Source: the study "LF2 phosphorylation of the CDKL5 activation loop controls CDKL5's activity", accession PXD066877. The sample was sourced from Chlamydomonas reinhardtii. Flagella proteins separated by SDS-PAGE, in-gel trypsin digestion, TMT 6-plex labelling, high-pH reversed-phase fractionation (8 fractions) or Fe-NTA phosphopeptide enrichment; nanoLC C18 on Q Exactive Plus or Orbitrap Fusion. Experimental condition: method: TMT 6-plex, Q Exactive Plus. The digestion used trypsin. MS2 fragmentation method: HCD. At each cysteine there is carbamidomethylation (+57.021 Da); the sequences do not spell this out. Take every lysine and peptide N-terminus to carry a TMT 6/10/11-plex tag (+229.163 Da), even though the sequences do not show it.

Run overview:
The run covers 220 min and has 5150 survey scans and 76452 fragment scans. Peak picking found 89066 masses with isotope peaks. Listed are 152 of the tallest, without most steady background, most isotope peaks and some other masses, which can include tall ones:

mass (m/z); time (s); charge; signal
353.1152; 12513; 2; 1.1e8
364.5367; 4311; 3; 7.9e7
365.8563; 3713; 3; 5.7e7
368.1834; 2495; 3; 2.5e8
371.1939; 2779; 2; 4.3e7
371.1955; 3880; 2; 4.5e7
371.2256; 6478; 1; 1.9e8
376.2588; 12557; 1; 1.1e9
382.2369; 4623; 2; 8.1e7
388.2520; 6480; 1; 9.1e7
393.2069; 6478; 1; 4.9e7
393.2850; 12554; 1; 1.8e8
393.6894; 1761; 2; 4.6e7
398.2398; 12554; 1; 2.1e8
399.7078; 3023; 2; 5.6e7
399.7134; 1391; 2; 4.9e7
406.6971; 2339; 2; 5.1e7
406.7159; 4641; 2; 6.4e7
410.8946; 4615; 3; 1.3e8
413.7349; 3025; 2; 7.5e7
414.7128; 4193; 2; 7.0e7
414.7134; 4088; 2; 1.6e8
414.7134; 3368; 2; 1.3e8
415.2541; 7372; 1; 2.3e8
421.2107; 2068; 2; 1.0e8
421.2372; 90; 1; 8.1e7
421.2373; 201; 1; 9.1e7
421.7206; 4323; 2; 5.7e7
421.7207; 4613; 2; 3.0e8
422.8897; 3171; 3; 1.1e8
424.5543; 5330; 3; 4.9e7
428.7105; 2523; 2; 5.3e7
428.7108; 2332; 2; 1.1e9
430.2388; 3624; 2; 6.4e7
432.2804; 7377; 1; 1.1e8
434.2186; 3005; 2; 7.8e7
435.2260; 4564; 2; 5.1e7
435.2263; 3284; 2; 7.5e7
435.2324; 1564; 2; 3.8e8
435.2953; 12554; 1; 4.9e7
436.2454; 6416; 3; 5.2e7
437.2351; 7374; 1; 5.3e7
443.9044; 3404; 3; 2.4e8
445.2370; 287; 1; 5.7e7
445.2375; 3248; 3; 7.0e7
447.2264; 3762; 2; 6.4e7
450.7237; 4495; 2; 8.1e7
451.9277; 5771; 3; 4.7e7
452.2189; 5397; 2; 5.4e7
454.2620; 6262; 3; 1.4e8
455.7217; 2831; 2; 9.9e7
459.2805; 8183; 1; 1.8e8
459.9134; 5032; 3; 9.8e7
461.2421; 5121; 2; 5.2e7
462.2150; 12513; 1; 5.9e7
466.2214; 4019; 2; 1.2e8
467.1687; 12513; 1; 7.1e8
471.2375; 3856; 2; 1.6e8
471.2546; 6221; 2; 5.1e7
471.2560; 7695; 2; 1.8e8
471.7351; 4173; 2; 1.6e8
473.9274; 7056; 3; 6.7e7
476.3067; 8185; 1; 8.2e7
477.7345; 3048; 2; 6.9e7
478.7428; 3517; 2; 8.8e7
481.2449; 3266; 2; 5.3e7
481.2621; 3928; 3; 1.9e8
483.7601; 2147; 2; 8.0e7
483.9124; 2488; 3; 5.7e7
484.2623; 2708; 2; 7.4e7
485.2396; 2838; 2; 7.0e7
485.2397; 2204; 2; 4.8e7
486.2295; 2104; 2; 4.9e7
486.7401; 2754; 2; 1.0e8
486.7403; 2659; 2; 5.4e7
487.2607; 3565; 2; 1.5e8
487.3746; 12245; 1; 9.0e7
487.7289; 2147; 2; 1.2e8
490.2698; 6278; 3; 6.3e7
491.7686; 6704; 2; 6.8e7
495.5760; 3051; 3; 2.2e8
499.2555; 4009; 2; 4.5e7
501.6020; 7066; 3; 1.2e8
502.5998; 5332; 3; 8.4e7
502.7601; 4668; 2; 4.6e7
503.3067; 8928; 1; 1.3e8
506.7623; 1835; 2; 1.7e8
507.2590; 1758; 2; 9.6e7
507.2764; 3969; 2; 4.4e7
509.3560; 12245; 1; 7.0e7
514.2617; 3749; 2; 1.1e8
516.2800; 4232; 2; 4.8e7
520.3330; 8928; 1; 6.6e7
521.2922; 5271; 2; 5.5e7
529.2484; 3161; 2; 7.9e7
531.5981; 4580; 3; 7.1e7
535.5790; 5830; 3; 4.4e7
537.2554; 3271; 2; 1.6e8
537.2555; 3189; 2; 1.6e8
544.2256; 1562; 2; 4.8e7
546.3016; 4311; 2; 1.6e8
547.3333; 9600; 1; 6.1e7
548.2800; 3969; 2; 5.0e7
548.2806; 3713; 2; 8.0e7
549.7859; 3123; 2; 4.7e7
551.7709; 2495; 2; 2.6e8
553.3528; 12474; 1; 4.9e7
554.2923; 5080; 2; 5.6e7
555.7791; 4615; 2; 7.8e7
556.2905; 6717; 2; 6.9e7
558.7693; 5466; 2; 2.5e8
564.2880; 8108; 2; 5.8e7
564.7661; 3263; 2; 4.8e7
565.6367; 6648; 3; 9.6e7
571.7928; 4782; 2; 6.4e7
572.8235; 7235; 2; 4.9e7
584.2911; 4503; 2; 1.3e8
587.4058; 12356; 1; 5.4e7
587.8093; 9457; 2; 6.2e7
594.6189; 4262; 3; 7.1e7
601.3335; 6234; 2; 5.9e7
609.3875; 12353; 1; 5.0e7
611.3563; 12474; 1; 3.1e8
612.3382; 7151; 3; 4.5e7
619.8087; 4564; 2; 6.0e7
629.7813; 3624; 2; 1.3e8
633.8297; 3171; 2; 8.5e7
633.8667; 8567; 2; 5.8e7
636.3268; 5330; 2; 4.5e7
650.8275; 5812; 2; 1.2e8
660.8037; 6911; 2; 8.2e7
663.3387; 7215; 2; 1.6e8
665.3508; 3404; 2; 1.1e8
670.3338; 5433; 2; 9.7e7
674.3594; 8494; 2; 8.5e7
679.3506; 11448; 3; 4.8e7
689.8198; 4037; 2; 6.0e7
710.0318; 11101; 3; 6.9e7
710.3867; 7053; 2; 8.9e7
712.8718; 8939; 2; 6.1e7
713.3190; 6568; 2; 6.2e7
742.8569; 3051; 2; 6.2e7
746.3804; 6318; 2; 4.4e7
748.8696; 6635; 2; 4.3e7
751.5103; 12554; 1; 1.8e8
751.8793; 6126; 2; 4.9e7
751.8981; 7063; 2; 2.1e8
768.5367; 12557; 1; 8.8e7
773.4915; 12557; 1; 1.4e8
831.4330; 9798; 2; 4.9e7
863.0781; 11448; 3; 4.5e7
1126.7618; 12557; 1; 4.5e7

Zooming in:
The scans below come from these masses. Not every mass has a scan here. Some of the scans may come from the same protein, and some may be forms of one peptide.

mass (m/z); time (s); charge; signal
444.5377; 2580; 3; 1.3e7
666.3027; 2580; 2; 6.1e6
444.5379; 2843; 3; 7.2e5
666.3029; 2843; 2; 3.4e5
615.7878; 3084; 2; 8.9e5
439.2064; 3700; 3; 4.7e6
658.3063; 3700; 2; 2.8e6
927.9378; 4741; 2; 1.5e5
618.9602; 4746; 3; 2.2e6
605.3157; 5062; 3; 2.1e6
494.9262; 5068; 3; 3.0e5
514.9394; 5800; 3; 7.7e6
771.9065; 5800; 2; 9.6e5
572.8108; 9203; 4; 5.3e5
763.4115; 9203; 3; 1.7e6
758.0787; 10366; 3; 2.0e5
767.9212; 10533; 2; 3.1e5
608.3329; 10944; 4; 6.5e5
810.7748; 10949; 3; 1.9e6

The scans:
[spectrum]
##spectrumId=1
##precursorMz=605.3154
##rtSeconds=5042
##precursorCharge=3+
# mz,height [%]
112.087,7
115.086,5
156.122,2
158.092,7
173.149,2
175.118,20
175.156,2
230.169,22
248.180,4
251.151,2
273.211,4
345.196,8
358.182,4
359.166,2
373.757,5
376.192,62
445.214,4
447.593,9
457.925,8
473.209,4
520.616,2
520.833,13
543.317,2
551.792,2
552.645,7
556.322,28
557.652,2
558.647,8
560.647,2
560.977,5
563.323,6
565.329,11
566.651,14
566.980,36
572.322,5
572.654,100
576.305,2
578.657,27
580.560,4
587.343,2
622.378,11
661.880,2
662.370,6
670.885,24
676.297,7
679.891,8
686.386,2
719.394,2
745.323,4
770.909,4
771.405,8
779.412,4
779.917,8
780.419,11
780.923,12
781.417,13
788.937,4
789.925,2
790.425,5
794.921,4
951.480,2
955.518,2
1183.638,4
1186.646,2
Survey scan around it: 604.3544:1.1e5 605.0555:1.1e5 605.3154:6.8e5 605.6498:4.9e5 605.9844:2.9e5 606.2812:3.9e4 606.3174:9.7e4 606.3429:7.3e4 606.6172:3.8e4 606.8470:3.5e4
Peptide matches:
1) DRLKS(ph)AGGN(deam)GGSR: 0.90
Ions assigned:
immonium R-NH3 112.087
y1-NH3 158.092
y1 175.118
tag ion 230.169
b2^2 251.151
b1 345.196
y4-H2O 358.182
y4-NH3 359.166
y4 376.192
y5-H2O 473.209
b5-H3PO4^2 520.833
y10-H3PO4^2 551.792
p-H3PO4^3 572.654
b9-H3PO4^2 670.885
y8 676.297
y12-H3PO4^2 686.386
y9-H3PO4 745.323

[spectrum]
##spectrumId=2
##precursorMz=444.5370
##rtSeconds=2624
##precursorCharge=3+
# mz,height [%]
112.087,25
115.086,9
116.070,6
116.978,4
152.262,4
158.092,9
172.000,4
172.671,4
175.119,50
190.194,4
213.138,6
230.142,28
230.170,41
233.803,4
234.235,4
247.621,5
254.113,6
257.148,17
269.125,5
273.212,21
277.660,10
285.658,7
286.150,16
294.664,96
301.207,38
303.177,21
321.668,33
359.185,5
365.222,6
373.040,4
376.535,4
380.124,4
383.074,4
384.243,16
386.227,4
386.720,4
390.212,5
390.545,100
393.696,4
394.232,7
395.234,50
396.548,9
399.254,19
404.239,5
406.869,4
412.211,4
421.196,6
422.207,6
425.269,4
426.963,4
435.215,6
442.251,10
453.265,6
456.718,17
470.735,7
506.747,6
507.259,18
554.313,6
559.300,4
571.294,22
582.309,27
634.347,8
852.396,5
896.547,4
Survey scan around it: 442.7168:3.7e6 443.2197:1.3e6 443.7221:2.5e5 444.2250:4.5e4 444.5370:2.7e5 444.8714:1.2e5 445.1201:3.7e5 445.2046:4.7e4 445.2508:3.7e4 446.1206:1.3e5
Peptide matches:
1) AM(ox)S(ph)EERQR: 0.99
Ions assigned:
immonium R-NH3 112.087
y1-NH3 158.092
y1 175.119
y3^2 230.142
tag ion 230.170
a1 273.212
y4-H2O^2 285.658
y2-NH3 286.150
y4^2 294.664
b1 301.207
y2 303.177
y5^2 359.185
b2-CH4SO 384.243
y6-H3PO4^2 393.696
y3-NH3 442.251
y4-NH3 571.294

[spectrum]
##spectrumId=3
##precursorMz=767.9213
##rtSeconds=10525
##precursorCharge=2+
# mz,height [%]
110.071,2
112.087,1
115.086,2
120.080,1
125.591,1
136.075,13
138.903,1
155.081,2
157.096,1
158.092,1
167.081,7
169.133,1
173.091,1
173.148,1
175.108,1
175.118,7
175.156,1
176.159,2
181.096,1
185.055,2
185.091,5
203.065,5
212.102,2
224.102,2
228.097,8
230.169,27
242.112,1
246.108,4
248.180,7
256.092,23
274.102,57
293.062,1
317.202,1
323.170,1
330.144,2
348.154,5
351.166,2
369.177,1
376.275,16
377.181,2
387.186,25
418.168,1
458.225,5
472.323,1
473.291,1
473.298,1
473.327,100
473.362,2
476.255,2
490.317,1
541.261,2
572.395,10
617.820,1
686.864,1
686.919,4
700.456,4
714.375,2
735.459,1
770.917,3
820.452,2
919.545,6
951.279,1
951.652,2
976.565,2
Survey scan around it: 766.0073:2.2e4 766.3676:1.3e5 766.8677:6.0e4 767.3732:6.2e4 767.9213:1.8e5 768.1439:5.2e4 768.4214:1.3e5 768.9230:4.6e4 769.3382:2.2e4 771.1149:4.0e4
Peptide matches: no confident match

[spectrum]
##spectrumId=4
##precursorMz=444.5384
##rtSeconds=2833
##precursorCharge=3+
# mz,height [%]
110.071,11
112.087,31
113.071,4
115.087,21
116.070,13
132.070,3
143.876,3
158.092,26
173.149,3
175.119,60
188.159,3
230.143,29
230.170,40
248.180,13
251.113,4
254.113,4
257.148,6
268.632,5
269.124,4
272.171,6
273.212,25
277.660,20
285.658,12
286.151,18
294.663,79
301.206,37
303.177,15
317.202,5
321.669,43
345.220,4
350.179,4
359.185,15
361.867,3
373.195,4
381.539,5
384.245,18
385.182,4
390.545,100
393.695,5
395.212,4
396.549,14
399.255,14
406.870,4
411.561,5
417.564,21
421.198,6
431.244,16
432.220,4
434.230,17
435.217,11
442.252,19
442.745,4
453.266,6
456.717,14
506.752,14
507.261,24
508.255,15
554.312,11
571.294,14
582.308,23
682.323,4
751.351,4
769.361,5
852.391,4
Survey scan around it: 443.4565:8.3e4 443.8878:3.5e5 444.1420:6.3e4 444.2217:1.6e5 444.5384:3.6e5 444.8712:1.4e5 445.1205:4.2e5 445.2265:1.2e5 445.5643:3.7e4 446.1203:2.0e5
Same precursor as scan 2, but 3 min later. Shared peaks include that scan's b1, y1, y2, y3^2, y4^2 and y5^2.
Peptide matches:
1) AM(ox)S(ph)EERQR: 0.99
Ions assigned:
immonium R-NH3 112.087
y1-NH3 158.092
y1 175.119
y3^2 230.143
tag ion 230.170
a1 273.212
y4-H2O^2 285.658
y2-NH3 286.151
y4^2 294.663
b1 301.206
y2 303.177
y5-H2O^2 350.179
y5^2 359.185
b2-CH4SO 384.245
y6-H3PO4^2 393.695
y3-NH3 442.252
y4-NH3 571.294

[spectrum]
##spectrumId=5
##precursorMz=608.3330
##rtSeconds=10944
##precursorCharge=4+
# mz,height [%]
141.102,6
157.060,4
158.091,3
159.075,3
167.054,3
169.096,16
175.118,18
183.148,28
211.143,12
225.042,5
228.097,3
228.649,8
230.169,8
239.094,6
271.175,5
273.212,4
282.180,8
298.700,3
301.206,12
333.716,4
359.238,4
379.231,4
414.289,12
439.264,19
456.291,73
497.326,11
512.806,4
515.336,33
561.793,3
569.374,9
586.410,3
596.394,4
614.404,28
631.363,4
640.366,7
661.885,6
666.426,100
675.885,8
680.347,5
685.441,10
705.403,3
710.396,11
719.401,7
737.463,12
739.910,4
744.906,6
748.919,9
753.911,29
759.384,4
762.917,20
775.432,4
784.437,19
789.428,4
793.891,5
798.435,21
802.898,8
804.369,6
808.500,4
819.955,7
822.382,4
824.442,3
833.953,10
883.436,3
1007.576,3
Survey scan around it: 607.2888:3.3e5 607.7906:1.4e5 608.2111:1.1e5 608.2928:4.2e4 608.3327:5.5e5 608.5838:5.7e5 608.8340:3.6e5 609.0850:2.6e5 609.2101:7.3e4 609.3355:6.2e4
Peptide matches:
1) ALTVAGGS(ph)RPGTASSAAPLPAIR: 0.95
Ions assigned:
int. AP-CO 141.102
y1-NH3 158.091
int. GT 159.075
int. AP 169.096
y1 175.118
int. PL-CO 183.148
int. PL 211.143
y4^2 228.649
tag ion 230.169
y2-NH3 271.175
a1 273.212
int. APL 282.180
b1 301.206
y6^2 333.716
y3 359.238
int. APLP 379.231
b2 414.289
y4-NH3 439.264
y4 456.291
b3-H2O 497.326
b9-H3PO4^2 512.806
b3 515.336
b9^2 561.793
y5 569.374
a4 586.410
b4-H2O 596.394
b4 614.404
b12-H3PO4^2 640.366
y6 666.426
b13-H3PO4^2 675.885
b12-H2O^2 680.347
b5 685.441
b14-H3PO4^2 719.401
y7 737.463
b14-H2O^2 759.384
b15-H3PO4^2 762.917
b16-H3PO4^2 798.435
b15-H2O^2 802.898
y8 808.500
y18-H3PO4^2 824.442
b17-H3PO4^2 833.953

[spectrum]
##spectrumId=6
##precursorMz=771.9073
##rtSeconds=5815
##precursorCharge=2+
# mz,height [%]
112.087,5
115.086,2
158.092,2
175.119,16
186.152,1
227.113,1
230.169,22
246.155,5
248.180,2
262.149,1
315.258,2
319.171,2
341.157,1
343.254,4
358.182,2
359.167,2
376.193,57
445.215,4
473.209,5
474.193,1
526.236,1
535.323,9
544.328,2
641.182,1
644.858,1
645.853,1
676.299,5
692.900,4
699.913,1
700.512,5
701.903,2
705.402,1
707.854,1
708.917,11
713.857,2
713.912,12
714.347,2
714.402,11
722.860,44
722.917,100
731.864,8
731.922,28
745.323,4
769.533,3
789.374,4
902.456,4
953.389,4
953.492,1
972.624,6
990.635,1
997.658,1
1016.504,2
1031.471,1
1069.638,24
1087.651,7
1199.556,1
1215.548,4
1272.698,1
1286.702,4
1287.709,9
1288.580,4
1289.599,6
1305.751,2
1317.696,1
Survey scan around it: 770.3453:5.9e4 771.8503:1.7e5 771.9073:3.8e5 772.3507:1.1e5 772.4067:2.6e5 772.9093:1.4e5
Against scan 1, the neutral mass is about 271.12 Da lighter. Recurring here: scan 1's y1, y4 and y8.
Peptide matches:
1) LKS(ph)AGGN(deam)GGSR: 0.90
Ions assigned:
immonium R-NH3 112.087
y1-NH3 158.092
y1 175.119
tag ion 230.169
y2 262.149
a1 315.258
y3 319.171
b1 343.254
y4-H2O 358.182
y4-NH3 359.167
y4 376.193
y5-H2O 473.209
y5-NH3 474.193
b7-H3PO4^2 535.323
y8 676.299
b2 700.512
p-H3PO4^2 722.917
y9-H3PO4 745.323
b3-H3PO4 769.533
b7-H3PO4 1069.638

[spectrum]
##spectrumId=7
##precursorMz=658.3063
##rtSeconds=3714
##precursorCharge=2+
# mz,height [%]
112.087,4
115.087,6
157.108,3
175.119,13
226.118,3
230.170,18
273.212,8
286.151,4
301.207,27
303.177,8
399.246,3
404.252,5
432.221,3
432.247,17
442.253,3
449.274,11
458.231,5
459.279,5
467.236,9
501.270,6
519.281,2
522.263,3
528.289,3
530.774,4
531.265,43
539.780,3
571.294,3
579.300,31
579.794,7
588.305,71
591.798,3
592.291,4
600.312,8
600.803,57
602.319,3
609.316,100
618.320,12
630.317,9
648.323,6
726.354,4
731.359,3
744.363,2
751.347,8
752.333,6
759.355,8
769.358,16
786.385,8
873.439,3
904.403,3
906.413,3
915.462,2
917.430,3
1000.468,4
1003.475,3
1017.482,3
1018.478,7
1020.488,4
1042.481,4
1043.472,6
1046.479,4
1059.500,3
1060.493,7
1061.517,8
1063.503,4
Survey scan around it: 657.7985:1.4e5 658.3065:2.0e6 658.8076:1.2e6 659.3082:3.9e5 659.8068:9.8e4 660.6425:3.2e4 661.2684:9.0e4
Compared with scan 2, the neutral mass is about 15.99 Da lighter. The peaks in common include scan 2's b1, y1 and y2.
Peptide matches:
1) AMS(ph)EERQR: 0.99
Ions assigned:
immonium R-NH3 112.087
y1-H2O 157.108
y1 175.119
tag ion 230.170
a1 273.212
y2-NH3 286.151
b1 301.207
y2 303.177
a2 404.252
b2 432.247
y3-NH3 442.253
b6-H3PO4^2 458.231
y3 459.279
b3-H3PO4 501.270
b7-H3PO4^2 522.263
y4-NH3 571.294
p-H3PO4^2 609.316
b4-H3PO4 630.317
b5-H3PO4 759.355
y6-H3PO4 786.385
b6-H3PO4 915.462
y7-H3PO4 917.430

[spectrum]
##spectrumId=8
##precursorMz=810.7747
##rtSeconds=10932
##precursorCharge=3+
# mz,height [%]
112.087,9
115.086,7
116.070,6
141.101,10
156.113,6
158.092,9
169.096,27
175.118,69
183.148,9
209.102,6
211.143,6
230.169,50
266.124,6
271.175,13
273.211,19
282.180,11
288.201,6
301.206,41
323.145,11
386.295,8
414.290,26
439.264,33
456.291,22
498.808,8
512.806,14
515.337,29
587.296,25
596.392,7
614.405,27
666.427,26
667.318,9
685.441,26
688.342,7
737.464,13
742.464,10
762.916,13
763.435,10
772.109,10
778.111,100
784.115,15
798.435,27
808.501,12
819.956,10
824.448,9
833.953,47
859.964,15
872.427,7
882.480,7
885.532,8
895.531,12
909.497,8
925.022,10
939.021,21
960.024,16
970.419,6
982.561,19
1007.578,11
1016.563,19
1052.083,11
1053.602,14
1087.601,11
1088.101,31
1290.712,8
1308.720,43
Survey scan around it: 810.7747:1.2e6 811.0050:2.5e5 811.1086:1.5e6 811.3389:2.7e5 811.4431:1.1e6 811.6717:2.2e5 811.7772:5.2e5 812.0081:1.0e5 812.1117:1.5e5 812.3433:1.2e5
The same neutral mass as scan 5, in a different charge state and at about the same time. The peaks in common include scan 5's b3, b4, b5, y1, y4, y6, y7 and y8.
Peptide matches:
1) ALTVAGGS(ph)RPGTASSAAPLPAIR: 0.99
Ions assigned:
immonium R-NH3 112.087
int. AP-CO 141.101
y1-NH3 158.092
int. AP 169.096
y1 175.118
int. PL-CO 183.148
int. PL 211.143
tag ion 230.169
y2-NH3 271.175
a1 273.211
int. APL 282.180
y2 288.201
b1 301.206
a2 386.295
b2 414.290
y4-NH3 439.264
y4 456.291
b9-H3PO4^2 512.806
b3 515.337
b4-H2O 596.392
b4 614.405
y6 666.427
b5 685.441
y7 737.464
b6 742.464
b15-H3PO4^2 762.916
p-H3PO4^3 778.111
b16-H3PO4^2 798.435
y8 808.501
y18-H3PO4^2 824.448
b17-H3PO4^2 833.953
y19-H3PO4^2 859.964
b18-H3PO4^2 882.480
y9 895.531
y20-H3PO4^2 909.497
b19-H3PO4^2 939.021
y21-H3PO4^2 960.024
y10 982.561
y22-H3PO4^2 1016.563
y11 1053.602
y14-H2O 1290.712
y14 1308.720

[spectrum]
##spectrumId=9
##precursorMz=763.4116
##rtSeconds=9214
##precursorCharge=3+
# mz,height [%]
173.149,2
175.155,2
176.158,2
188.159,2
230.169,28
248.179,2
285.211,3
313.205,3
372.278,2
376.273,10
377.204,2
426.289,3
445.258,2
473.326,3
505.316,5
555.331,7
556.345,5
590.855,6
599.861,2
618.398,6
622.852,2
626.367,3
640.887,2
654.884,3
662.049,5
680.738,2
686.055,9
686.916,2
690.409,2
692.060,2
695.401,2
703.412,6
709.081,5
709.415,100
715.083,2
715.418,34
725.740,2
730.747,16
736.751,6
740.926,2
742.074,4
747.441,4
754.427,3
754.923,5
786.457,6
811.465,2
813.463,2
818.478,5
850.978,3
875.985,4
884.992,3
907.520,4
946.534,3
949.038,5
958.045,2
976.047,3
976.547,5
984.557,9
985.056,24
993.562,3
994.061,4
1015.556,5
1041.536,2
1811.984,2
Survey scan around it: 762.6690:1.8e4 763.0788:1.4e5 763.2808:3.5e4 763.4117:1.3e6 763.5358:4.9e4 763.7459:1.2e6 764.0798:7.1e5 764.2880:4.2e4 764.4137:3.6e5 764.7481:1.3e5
Peptide matches:
1) M(ox)LEAQKS(ph)QAELEK: 0.99
Ions assigned:
tag ion 230.169
y1 376.273
b1 377.204
b2-CH4SO 426.289
y2 505.316
b3-CH4SO 555.331
y3 618.398
b7-H3PO4^2 622.852
b4-CH4SO 626.367
y8-H3PO4^2 686.916
p-H3PO4^3 730.747
p-CH4SO^3 742.074
y4 747.441
b5-CH4SO 754.427
y10-H3PO4^2 786.457
y5 818.478
y11-H3PO4^2 850.978
y12-H3PO4^2 907.520
y6 946.534
y7-H3PO4 1015.556

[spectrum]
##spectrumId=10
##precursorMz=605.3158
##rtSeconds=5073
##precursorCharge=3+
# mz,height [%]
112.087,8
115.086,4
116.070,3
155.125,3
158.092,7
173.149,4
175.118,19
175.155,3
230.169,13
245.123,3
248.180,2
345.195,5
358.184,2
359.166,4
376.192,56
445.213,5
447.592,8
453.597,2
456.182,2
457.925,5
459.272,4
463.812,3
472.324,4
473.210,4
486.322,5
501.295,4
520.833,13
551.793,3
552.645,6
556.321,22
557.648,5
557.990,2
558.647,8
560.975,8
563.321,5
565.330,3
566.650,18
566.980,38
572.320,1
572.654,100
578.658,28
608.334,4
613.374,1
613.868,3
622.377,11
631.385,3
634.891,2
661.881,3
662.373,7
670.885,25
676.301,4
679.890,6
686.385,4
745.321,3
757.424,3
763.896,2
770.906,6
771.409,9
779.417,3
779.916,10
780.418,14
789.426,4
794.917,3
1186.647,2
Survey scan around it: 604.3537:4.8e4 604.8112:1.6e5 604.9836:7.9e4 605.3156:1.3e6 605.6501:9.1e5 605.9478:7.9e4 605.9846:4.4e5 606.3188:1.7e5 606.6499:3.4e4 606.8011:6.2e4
The same precursor as scan 1. Shared peaks include that scan's b1, y1, y4 and y8.
Peptide matches:
1) DRLKS(ph)AGGN(deam)GGSR: 0.80
Ions assigned:
immonium R-NH3 112.087
y1-NH3 158.092
y1 175.118
tag ion 230.169
y2-NH3 245.123
b1 345.195
y4-H2O 358.184
y4-NH3 359.166
y4 376.192
y5-H2O 473.210
b4^2 486.322
b2 501.295
b5-H3PO4^2 520.833
y10-H3PO4^2 551.793
p-H3PO4^3 572.654
y11-H3PO4^2 608.334
b8-H3PO4^2 613.374
b9-H3PO4^2 670.885
y8 676.301
y12-H3PO4^2 686.385
y9-H3PO4 745.321

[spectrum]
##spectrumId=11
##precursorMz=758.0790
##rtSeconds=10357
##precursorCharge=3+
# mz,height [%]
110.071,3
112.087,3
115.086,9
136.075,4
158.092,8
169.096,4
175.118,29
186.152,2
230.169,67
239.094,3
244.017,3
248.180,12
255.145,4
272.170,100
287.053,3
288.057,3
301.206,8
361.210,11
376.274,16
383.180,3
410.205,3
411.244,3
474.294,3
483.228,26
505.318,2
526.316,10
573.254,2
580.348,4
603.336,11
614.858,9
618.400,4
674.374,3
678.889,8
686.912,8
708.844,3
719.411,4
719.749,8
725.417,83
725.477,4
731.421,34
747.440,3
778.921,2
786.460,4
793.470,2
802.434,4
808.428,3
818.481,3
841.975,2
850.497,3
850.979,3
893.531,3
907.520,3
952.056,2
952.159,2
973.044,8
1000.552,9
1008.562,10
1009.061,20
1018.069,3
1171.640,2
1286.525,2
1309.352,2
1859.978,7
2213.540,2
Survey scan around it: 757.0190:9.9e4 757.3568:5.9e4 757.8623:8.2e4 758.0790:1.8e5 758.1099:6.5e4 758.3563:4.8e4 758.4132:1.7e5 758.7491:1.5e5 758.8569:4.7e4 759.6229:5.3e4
Relative to scan 9, this peptide measures about 16.00 Da lighter. Shared peaks include scan 9's y1, y2, y3, y4 and y5. Shifted by that mass: that scan's b1 to 361.210.
Peptide matches:
1) MLEAQKS(ph)QAELEK: 0.99
Ions assigned:
tag ion 230.169
b1 361.210
y1 376.274
b2 474.294
y2 505.318
b6^2 580.348
b3 603.336
b7-H3PO4^2 614.858
y3 618.400
b4 674.374
b8-H3PO4^2 678.889
y8-H3PO4^2 686.912
p-H3PO4^3 725.417
y4 747.440
b10-H3PO4^2 778.921
y10-H3PO4^2 786.460
b5 802.434
y5 818.481
y11-H3PO4^2 850.979
y12-H3PO4^2 907.520

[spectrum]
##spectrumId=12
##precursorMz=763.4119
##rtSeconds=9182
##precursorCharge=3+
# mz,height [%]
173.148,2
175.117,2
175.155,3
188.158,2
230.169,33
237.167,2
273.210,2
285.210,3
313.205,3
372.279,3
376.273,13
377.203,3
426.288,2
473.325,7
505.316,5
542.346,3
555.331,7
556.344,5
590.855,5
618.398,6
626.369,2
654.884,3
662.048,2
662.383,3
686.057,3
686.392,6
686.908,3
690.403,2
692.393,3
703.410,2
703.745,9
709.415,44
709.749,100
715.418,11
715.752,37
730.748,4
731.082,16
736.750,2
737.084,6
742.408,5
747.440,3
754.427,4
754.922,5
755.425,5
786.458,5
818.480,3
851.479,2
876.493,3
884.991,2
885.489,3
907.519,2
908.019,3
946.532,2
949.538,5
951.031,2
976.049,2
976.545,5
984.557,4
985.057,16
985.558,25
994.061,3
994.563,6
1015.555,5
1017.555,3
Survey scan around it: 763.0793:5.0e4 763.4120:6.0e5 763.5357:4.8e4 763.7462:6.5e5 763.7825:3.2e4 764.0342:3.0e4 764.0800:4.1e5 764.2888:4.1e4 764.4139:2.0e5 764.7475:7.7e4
The same precursor as scan 9. Shared peaks include that scan's b1, y1, y2, y3, y4, y5 and y6.
Peptide matches:
1) M(ox)LEAQKS(ph)QAELEK: 0.90
Ions assigned:
tag ion 230.169
y1 376.273
b1 377.203
b2-CH4SO 426.288
y2 505.316
b3-CH4SO 555.331
y3 618.398
b4-CH4SO 626.369
y8-H3PO4^2 686.908
p-H3PO4^3 730.748
y4 747.440
b5-CH4SO 754.427
y10-H3PO4^2 786.458
y5 818.480
y12-H3PO4^2 907.519
y12-H3PO4^2 iso1 908.019
y6 946.532
y7-H3PO4 1015.555

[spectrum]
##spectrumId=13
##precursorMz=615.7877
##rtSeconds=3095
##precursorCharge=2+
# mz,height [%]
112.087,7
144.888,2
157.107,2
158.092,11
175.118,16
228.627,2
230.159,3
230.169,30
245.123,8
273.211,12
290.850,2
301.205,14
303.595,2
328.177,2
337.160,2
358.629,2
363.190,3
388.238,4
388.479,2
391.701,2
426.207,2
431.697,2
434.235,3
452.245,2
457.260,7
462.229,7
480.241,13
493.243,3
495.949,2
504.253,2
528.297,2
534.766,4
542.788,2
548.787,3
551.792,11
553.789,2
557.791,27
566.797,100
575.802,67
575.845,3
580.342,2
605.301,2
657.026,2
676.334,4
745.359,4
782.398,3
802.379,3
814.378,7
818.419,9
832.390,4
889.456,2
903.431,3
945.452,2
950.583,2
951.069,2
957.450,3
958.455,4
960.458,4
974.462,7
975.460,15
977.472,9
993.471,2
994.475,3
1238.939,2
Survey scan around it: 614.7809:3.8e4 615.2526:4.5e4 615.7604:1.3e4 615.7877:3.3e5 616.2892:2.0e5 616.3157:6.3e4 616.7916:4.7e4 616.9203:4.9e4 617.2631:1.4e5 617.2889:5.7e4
Peptide matches:
1) ASS(ph)ATGGGASR: 0.95
Ions assigned:
immonium R-NH3 112.087
y1-H2O 157.107
y1-NH3 158.092
y1 175.118
tag ion 230.169
y2-NH3 245.123
a1 273.211
b1 301.205
b2 388.238
b3-H3PO4 457.260
y6 504.253
b4-H3PO4 528.297
p-H3PO4^2 566.797
y7 605.301
y8 676.334
y9-H3PO4 745.359
y10-H3PO4 832.390

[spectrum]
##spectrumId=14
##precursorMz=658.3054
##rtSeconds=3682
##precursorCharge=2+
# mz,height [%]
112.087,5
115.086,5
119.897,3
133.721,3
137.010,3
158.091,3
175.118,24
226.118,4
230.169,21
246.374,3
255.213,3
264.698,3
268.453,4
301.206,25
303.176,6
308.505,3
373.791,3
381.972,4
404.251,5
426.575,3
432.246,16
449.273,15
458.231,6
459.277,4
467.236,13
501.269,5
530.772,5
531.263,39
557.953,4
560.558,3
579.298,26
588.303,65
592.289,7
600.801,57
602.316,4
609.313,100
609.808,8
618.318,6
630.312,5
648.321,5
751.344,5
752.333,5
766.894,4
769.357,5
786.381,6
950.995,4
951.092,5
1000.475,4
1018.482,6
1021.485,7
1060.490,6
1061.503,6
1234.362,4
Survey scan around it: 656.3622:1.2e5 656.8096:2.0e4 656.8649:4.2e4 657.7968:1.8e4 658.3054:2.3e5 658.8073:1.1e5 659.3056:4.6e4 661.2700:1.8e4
The same precursor as scan 7. Shared peaks include that scan's b1, b2, y1, y2 and y3.
Peptide matches:
1) AMS(ph)EERQR: 0.99
Ions assigned:
immonium R-NH3 112.087
y1-NH3 158.091
y1 175.118
tag ion 230.169
b1 301.206
y2 303.176
a2 404.251
b2 432.246
b6-H3PO4^2 458.231
y3 459.277
b3-H3PO4 501.269
p-H3PO4^2 609.313
b4-H3PO4 630.312
y6-H3PO4 786.381

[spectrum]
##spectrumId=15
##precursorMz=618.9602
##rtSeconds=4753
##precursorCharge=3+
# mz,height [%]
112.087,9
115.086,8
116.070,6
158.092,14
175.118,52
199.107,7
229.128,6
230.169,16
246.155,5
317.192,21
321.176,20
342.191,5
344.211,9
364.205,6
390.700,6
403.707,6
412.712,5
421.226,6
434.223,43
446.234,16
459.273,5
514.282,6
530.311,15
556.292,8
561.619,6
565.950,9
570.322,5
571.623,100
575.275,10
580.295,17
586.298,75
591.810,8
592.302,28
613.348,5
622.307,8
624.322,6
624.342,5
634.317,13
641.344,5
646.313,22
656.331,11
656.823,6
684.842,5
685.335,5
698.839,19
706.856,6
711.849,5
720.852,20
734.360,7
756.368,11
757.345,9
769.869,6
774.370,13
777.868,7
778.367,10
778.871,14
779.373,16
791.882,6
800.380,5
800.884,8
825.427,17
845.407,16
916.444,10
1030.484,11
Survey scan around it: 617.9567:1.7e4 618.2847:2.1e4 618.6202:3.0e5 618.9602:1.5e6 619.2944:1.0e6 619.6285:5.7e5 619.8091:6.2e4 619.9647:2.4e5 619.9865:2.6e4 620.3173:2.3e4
Peptide matches:
1) NTS(ph)GRNAAQAEEAAR: 0.80
2) NT(ph)SGRNAAQAEEAAR: 0.20
Same sequence; the site is what is uncertain.
Ions assigned for the leading candidate:
immonium R-NH3 112.087
y1-NH3 158.092
y1 175.118
y2-NH3 229.128
tag ion 230.169
y2 246.155
y3 317.192
b1 344.211
b5-H3PO4^2 364.205
b6-H3PO4^2 421.226
y4 446.234
b3-H3PO4 514.282
b9-H3PO4^2 556.292
y5 575.275
p-H3PO4^3 586.298
b10-H3PO4^2 591.810
y12^2 622.307
y6 646.313
b11-H3PO4^2 656.331
y13-H3PO4^2 656.823
b12-H3PO4^2 720.852
y7-NH3 757.345
y7 774.370
b14-H3PO4^2 791.882
y8 845.407
y9 916.444
y10 1030.484

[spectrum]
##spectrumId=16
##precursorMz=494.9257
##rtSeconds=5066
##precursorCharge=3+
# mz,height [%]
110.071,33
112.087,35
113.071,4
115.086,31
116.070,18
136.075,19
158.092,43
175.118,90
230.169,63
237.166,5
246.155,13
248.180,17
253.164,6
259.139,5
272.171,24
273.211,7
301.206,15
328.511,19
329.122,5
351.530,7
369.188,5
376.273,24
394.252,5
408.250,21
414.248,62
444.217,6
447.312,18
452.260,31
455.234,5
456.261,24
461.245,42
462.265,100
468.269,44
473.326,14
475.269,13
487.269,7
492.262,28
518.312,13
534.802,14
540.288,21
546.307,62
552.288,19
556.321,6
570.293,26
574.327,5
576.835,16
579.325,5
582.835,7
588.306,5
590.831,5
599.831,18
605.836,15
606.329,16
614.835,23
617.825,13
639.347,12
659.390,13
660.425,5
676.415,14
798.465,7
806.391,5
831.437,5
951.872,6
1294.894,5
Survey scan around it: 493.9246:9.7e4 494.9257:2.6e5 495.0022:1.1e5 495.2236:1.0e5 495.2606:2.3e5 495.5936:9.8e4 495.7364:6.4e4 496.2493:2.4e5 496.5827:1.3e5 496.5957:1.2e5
Peptide matches:
1) ASSALRPSS(ph)AAR: 0.55
2) ASSALRPS(ph)SAAR: 0.40
Same sequence; the site is what is uncertain.
Ions assigned for the leading candidate:
immonium R-NH3 112.087
y1-NH3 158.092
y1 175.118
tag ion 230.169
y2 246.155
a1 273.211
b1 301.206
b6^2 408.250
p-H3PO4^3 462.265
b3 475.269
a4 518.312
b9-H3PO4^2 534.802
b4 546.307
y6-H3PO4 570.293
b11-H3PO4^2 605.836
b5 659.390
b6-NH3 798.465

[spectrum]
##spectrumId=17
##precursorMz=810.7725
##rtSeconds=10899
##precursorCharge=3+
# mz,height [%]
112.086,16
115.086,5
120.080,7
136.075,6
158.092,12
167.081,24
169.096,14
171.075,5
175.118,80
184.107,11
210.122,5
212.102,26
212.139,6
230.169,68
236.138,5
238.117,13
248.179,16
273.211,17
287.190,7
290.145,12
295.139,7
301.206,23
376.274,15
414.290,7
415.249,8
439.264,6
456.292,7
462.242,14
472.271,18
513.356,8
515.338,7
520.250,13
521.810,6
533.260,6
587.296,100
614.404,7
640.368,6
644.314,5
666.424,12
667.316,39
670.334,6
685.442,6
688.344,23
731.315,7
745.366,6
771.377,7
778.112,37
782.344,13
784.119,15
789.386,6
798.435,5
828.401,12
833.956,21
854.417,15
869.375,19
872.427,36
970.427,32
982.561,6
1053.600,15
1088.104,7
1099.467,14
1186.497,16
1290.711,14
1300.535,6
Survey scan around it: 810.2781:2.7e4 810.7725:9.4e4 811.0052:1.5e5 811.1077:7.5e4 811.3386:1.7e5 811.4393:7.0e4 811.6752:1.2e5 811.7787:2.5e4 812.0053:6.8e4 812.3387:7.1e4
The same precursor as scan 8. A modification may sit on another residue here, which would move the fragments between the two sites. Shared peaks include scan 8's b3, b4, b5, y1, y4, y6, y10 and y11.
Peptide matches:
1) ALTVAGGSRPGT(ph)ASSAAPLPAIR: 0.95
2) ALTVAGGS(ph)RPGTASSAAPLPAIR: 0.05
Same sequence; the site is what is uncertain.
Ions assigned for the leading candidate:
immonium R-NH3 112.086
y1-NH3 158.092
y1 175.118
tag ion 230.169
a1 273.211
b1 301.206
b2 414.290
y4-NH3 439.264
y4 456.292
b3 515.338
b9^2 521.810
b4 614.404
b12-H3PO4^2 640.368
y6 666.424
b5 685.442
p-H3PO4^3 778.112
b16-H3PO4^2 798.435
b17-H3PO4^2 833.956
y10 982.561
y11 1053.600
y14-H3PO4 1290.711

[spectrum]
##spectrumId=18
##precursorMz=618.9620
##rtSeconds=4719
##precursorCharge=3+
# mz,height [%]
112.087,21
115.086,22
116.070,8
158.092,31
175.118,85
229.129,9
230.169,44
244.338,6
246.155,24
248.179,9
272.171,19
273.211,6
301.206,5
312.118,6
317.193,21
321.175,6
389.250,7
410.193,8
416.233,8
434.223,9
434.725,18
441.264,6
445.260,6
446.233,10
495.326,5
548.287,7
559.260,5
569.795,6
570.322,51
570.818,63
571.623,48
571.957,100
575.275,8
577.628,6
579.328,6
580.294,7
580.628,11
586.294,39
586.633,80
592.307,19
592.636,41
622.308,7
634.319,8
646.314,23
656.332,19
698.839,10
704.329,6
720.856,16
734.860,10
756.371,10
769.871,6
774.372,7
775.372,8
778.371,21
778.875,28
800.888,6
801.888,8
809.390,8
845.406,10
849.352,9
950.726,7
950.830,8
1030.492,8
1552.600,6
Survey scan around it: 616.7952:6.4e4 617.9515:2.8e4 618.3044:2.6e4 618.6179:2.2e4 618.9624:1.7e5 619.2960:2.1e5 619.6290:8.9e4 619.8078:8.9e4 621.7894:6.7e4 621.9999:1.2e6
Peptide matches:
1) NTS(ph)GRNAAQAEEAAR: 0.95
Ions assigned:
immonium R-NH3 112.087
y1-NH3 158.092
y1 175.118
y2-NH3 229.129
tag ion 230.169
y2 246.155
y3 317.193
b2 445.260
y4 446.233
y5 575.275
p-H3PO4^3 586.294
p-H3PO4^3 iso1 586.633
y12^2 622.308
y6 646.314
b11-H3PO4^2 656.332
b12-H3PO4^2 720.856
y7 774.372
y8 845.406
y10 1030.492

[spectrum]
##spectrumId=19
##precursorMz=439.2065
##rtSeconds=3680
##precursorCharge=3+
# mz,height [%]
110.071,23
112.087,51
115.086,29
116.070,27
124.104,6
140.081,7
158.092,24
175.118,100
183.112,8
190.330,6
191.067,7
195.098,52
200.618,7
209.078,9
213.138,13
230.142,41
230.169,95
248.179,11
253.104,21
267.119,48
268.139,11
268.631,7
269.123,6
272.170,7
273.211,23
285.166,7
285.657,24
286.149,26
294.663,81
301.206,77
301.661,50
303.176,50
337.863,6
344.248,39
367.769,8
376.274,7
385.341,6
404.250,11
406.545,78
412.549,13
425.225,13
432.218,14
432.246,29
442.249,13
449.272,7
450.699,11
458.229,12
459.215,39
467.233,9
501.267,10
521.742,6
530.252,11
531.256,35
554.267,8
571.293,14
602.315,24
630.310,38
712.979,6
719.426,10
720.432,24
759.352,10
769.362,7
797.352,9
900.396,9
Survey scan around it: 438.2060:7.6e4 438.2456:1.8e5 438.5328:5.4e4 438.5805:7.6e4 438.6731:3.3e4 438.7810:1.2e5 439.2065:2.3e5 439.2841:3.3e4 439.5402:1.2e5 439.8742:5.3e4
The same neutral mass as scan 7, at another charge. Shared peaks include scan 7's b1, b2, y1 and y2.
Peptide matches:
1) AMS(ph)EERQR: 0.99
Ions assigned:
immonium R-NH3 112.087
y1-NH3 158.092
y1 175.118
y3^2 230.142
tag ion 230.169
a1 273.211
y2-H2O 285.166
y4-H2O^2 285.657
y2-NH3 286.149
y4^2 294.663
b1 301.206
y2 303.176
a2 404.250
p-H3PO4^3 406.545
b2 432.246
y3-NH3 442.249
b6-H3PO4^2 458.229
y7-H3PO4^2 459.215
b3-H3PO4 501.267
y4-NH3 571.293
b4-H3PO4 630.310
b5-H3PO4 759.352

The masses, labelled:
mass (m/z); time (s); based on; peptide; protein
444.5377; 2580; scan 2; AM(ox)S(ph)EERQR; WW domain-containing protein (A0A2K3DP80)
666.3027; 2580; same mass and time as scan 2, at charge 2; AM(ox)S(ph)EERQR; WW domain-containing protein (A0A2K3DP80)
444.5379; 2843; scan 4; AM(ox)S(ph)EERQR; WW domain-containing protein (A0A2K3DP80)
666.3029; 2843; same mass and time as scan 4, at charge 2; AM(ox)S(ph)EERQR; WW domain-containing protein (A0A2K3DP80)
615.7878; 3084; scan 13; ASS(ph)ATGGGASR; Uncharacterized protein (A0A2K3D3K0)
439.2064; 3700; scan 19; AMS(ph)EERQR; WW domain-containing protein (A0A2K3DP80)
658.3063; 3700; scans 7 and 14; AMS(ph)EERQR; WW domain-containing protein (A0A2K3DP80)
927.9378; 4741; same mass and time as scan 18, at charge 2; NTS(ph)GRNAAQAEEAAR; WW domain-containing protein (A0A2K3DP80)
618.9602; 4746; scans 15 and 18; NTS(ph)GRNAAQAEEAAR; WW domain-containing protein (A0A2K3DP80)
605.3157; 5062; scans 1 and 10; DRLKS(ph)AGGN(deam)GGSR; WW domain-containing protein (A0A2K3DP80)
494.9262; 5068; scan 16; ASSALRPSS(ph)AAR (site uncertain); Uncharacterized protein (A0A2K3D3K0)
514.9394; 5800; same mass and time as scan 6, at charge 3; LKS(ph)AGGN(deam)GGSR; WW domain-containing protein (A0A2K3DP80)
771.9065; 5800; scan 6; LKS(ph)AGGN(deam)GGSR; WW domain-containing protein (A0A2K3DP80)
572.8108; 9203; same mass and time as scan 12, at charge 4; M(ox)LEAQKS(ph)QAELEK; WW domain-containing protein (A0A2K3DP80)
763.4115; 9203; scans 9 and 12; M(ox)LEAQKS(ph)QAELEK; WW domain-containing protein (A0A2K3DP80)
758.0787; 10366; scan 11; MLEAQKS(ph)QAELEK; WW domain-containing protein (A0A2K3DP80)
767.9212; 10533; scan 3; not assigned; -
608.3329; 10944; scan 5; ALTVAGGS(ph)RPGTASSAAPLPAIR; WW domain-containing protein (A0A2K3DP80)
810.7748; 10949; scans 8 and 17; ALTVAGGS(ph)RPGTASSAAPLPAIR; WW domain-containing protein (A0A2K3DP80)

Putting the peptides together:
- Scans 1, 2, 4, 5, 6, 7, 8, 9, 11, 12, 14, 15, 17, 18 and 19: 6 peptides of WW domain-containing protein (CHLRE_06g278234v5, A0A2K3DP80). These scans cover residues 614-621, 631-653, 752-779 and 821-833 of its 1079 residues. Scan 10 may belong here too.
- Scans 13 and 16: 2 peptides of Uncharacterized protein (CHLRE_12g496250v5, A0A2K3D3K0). These scans cover residues 352-363 and 1706-1716 of its 1729 residues.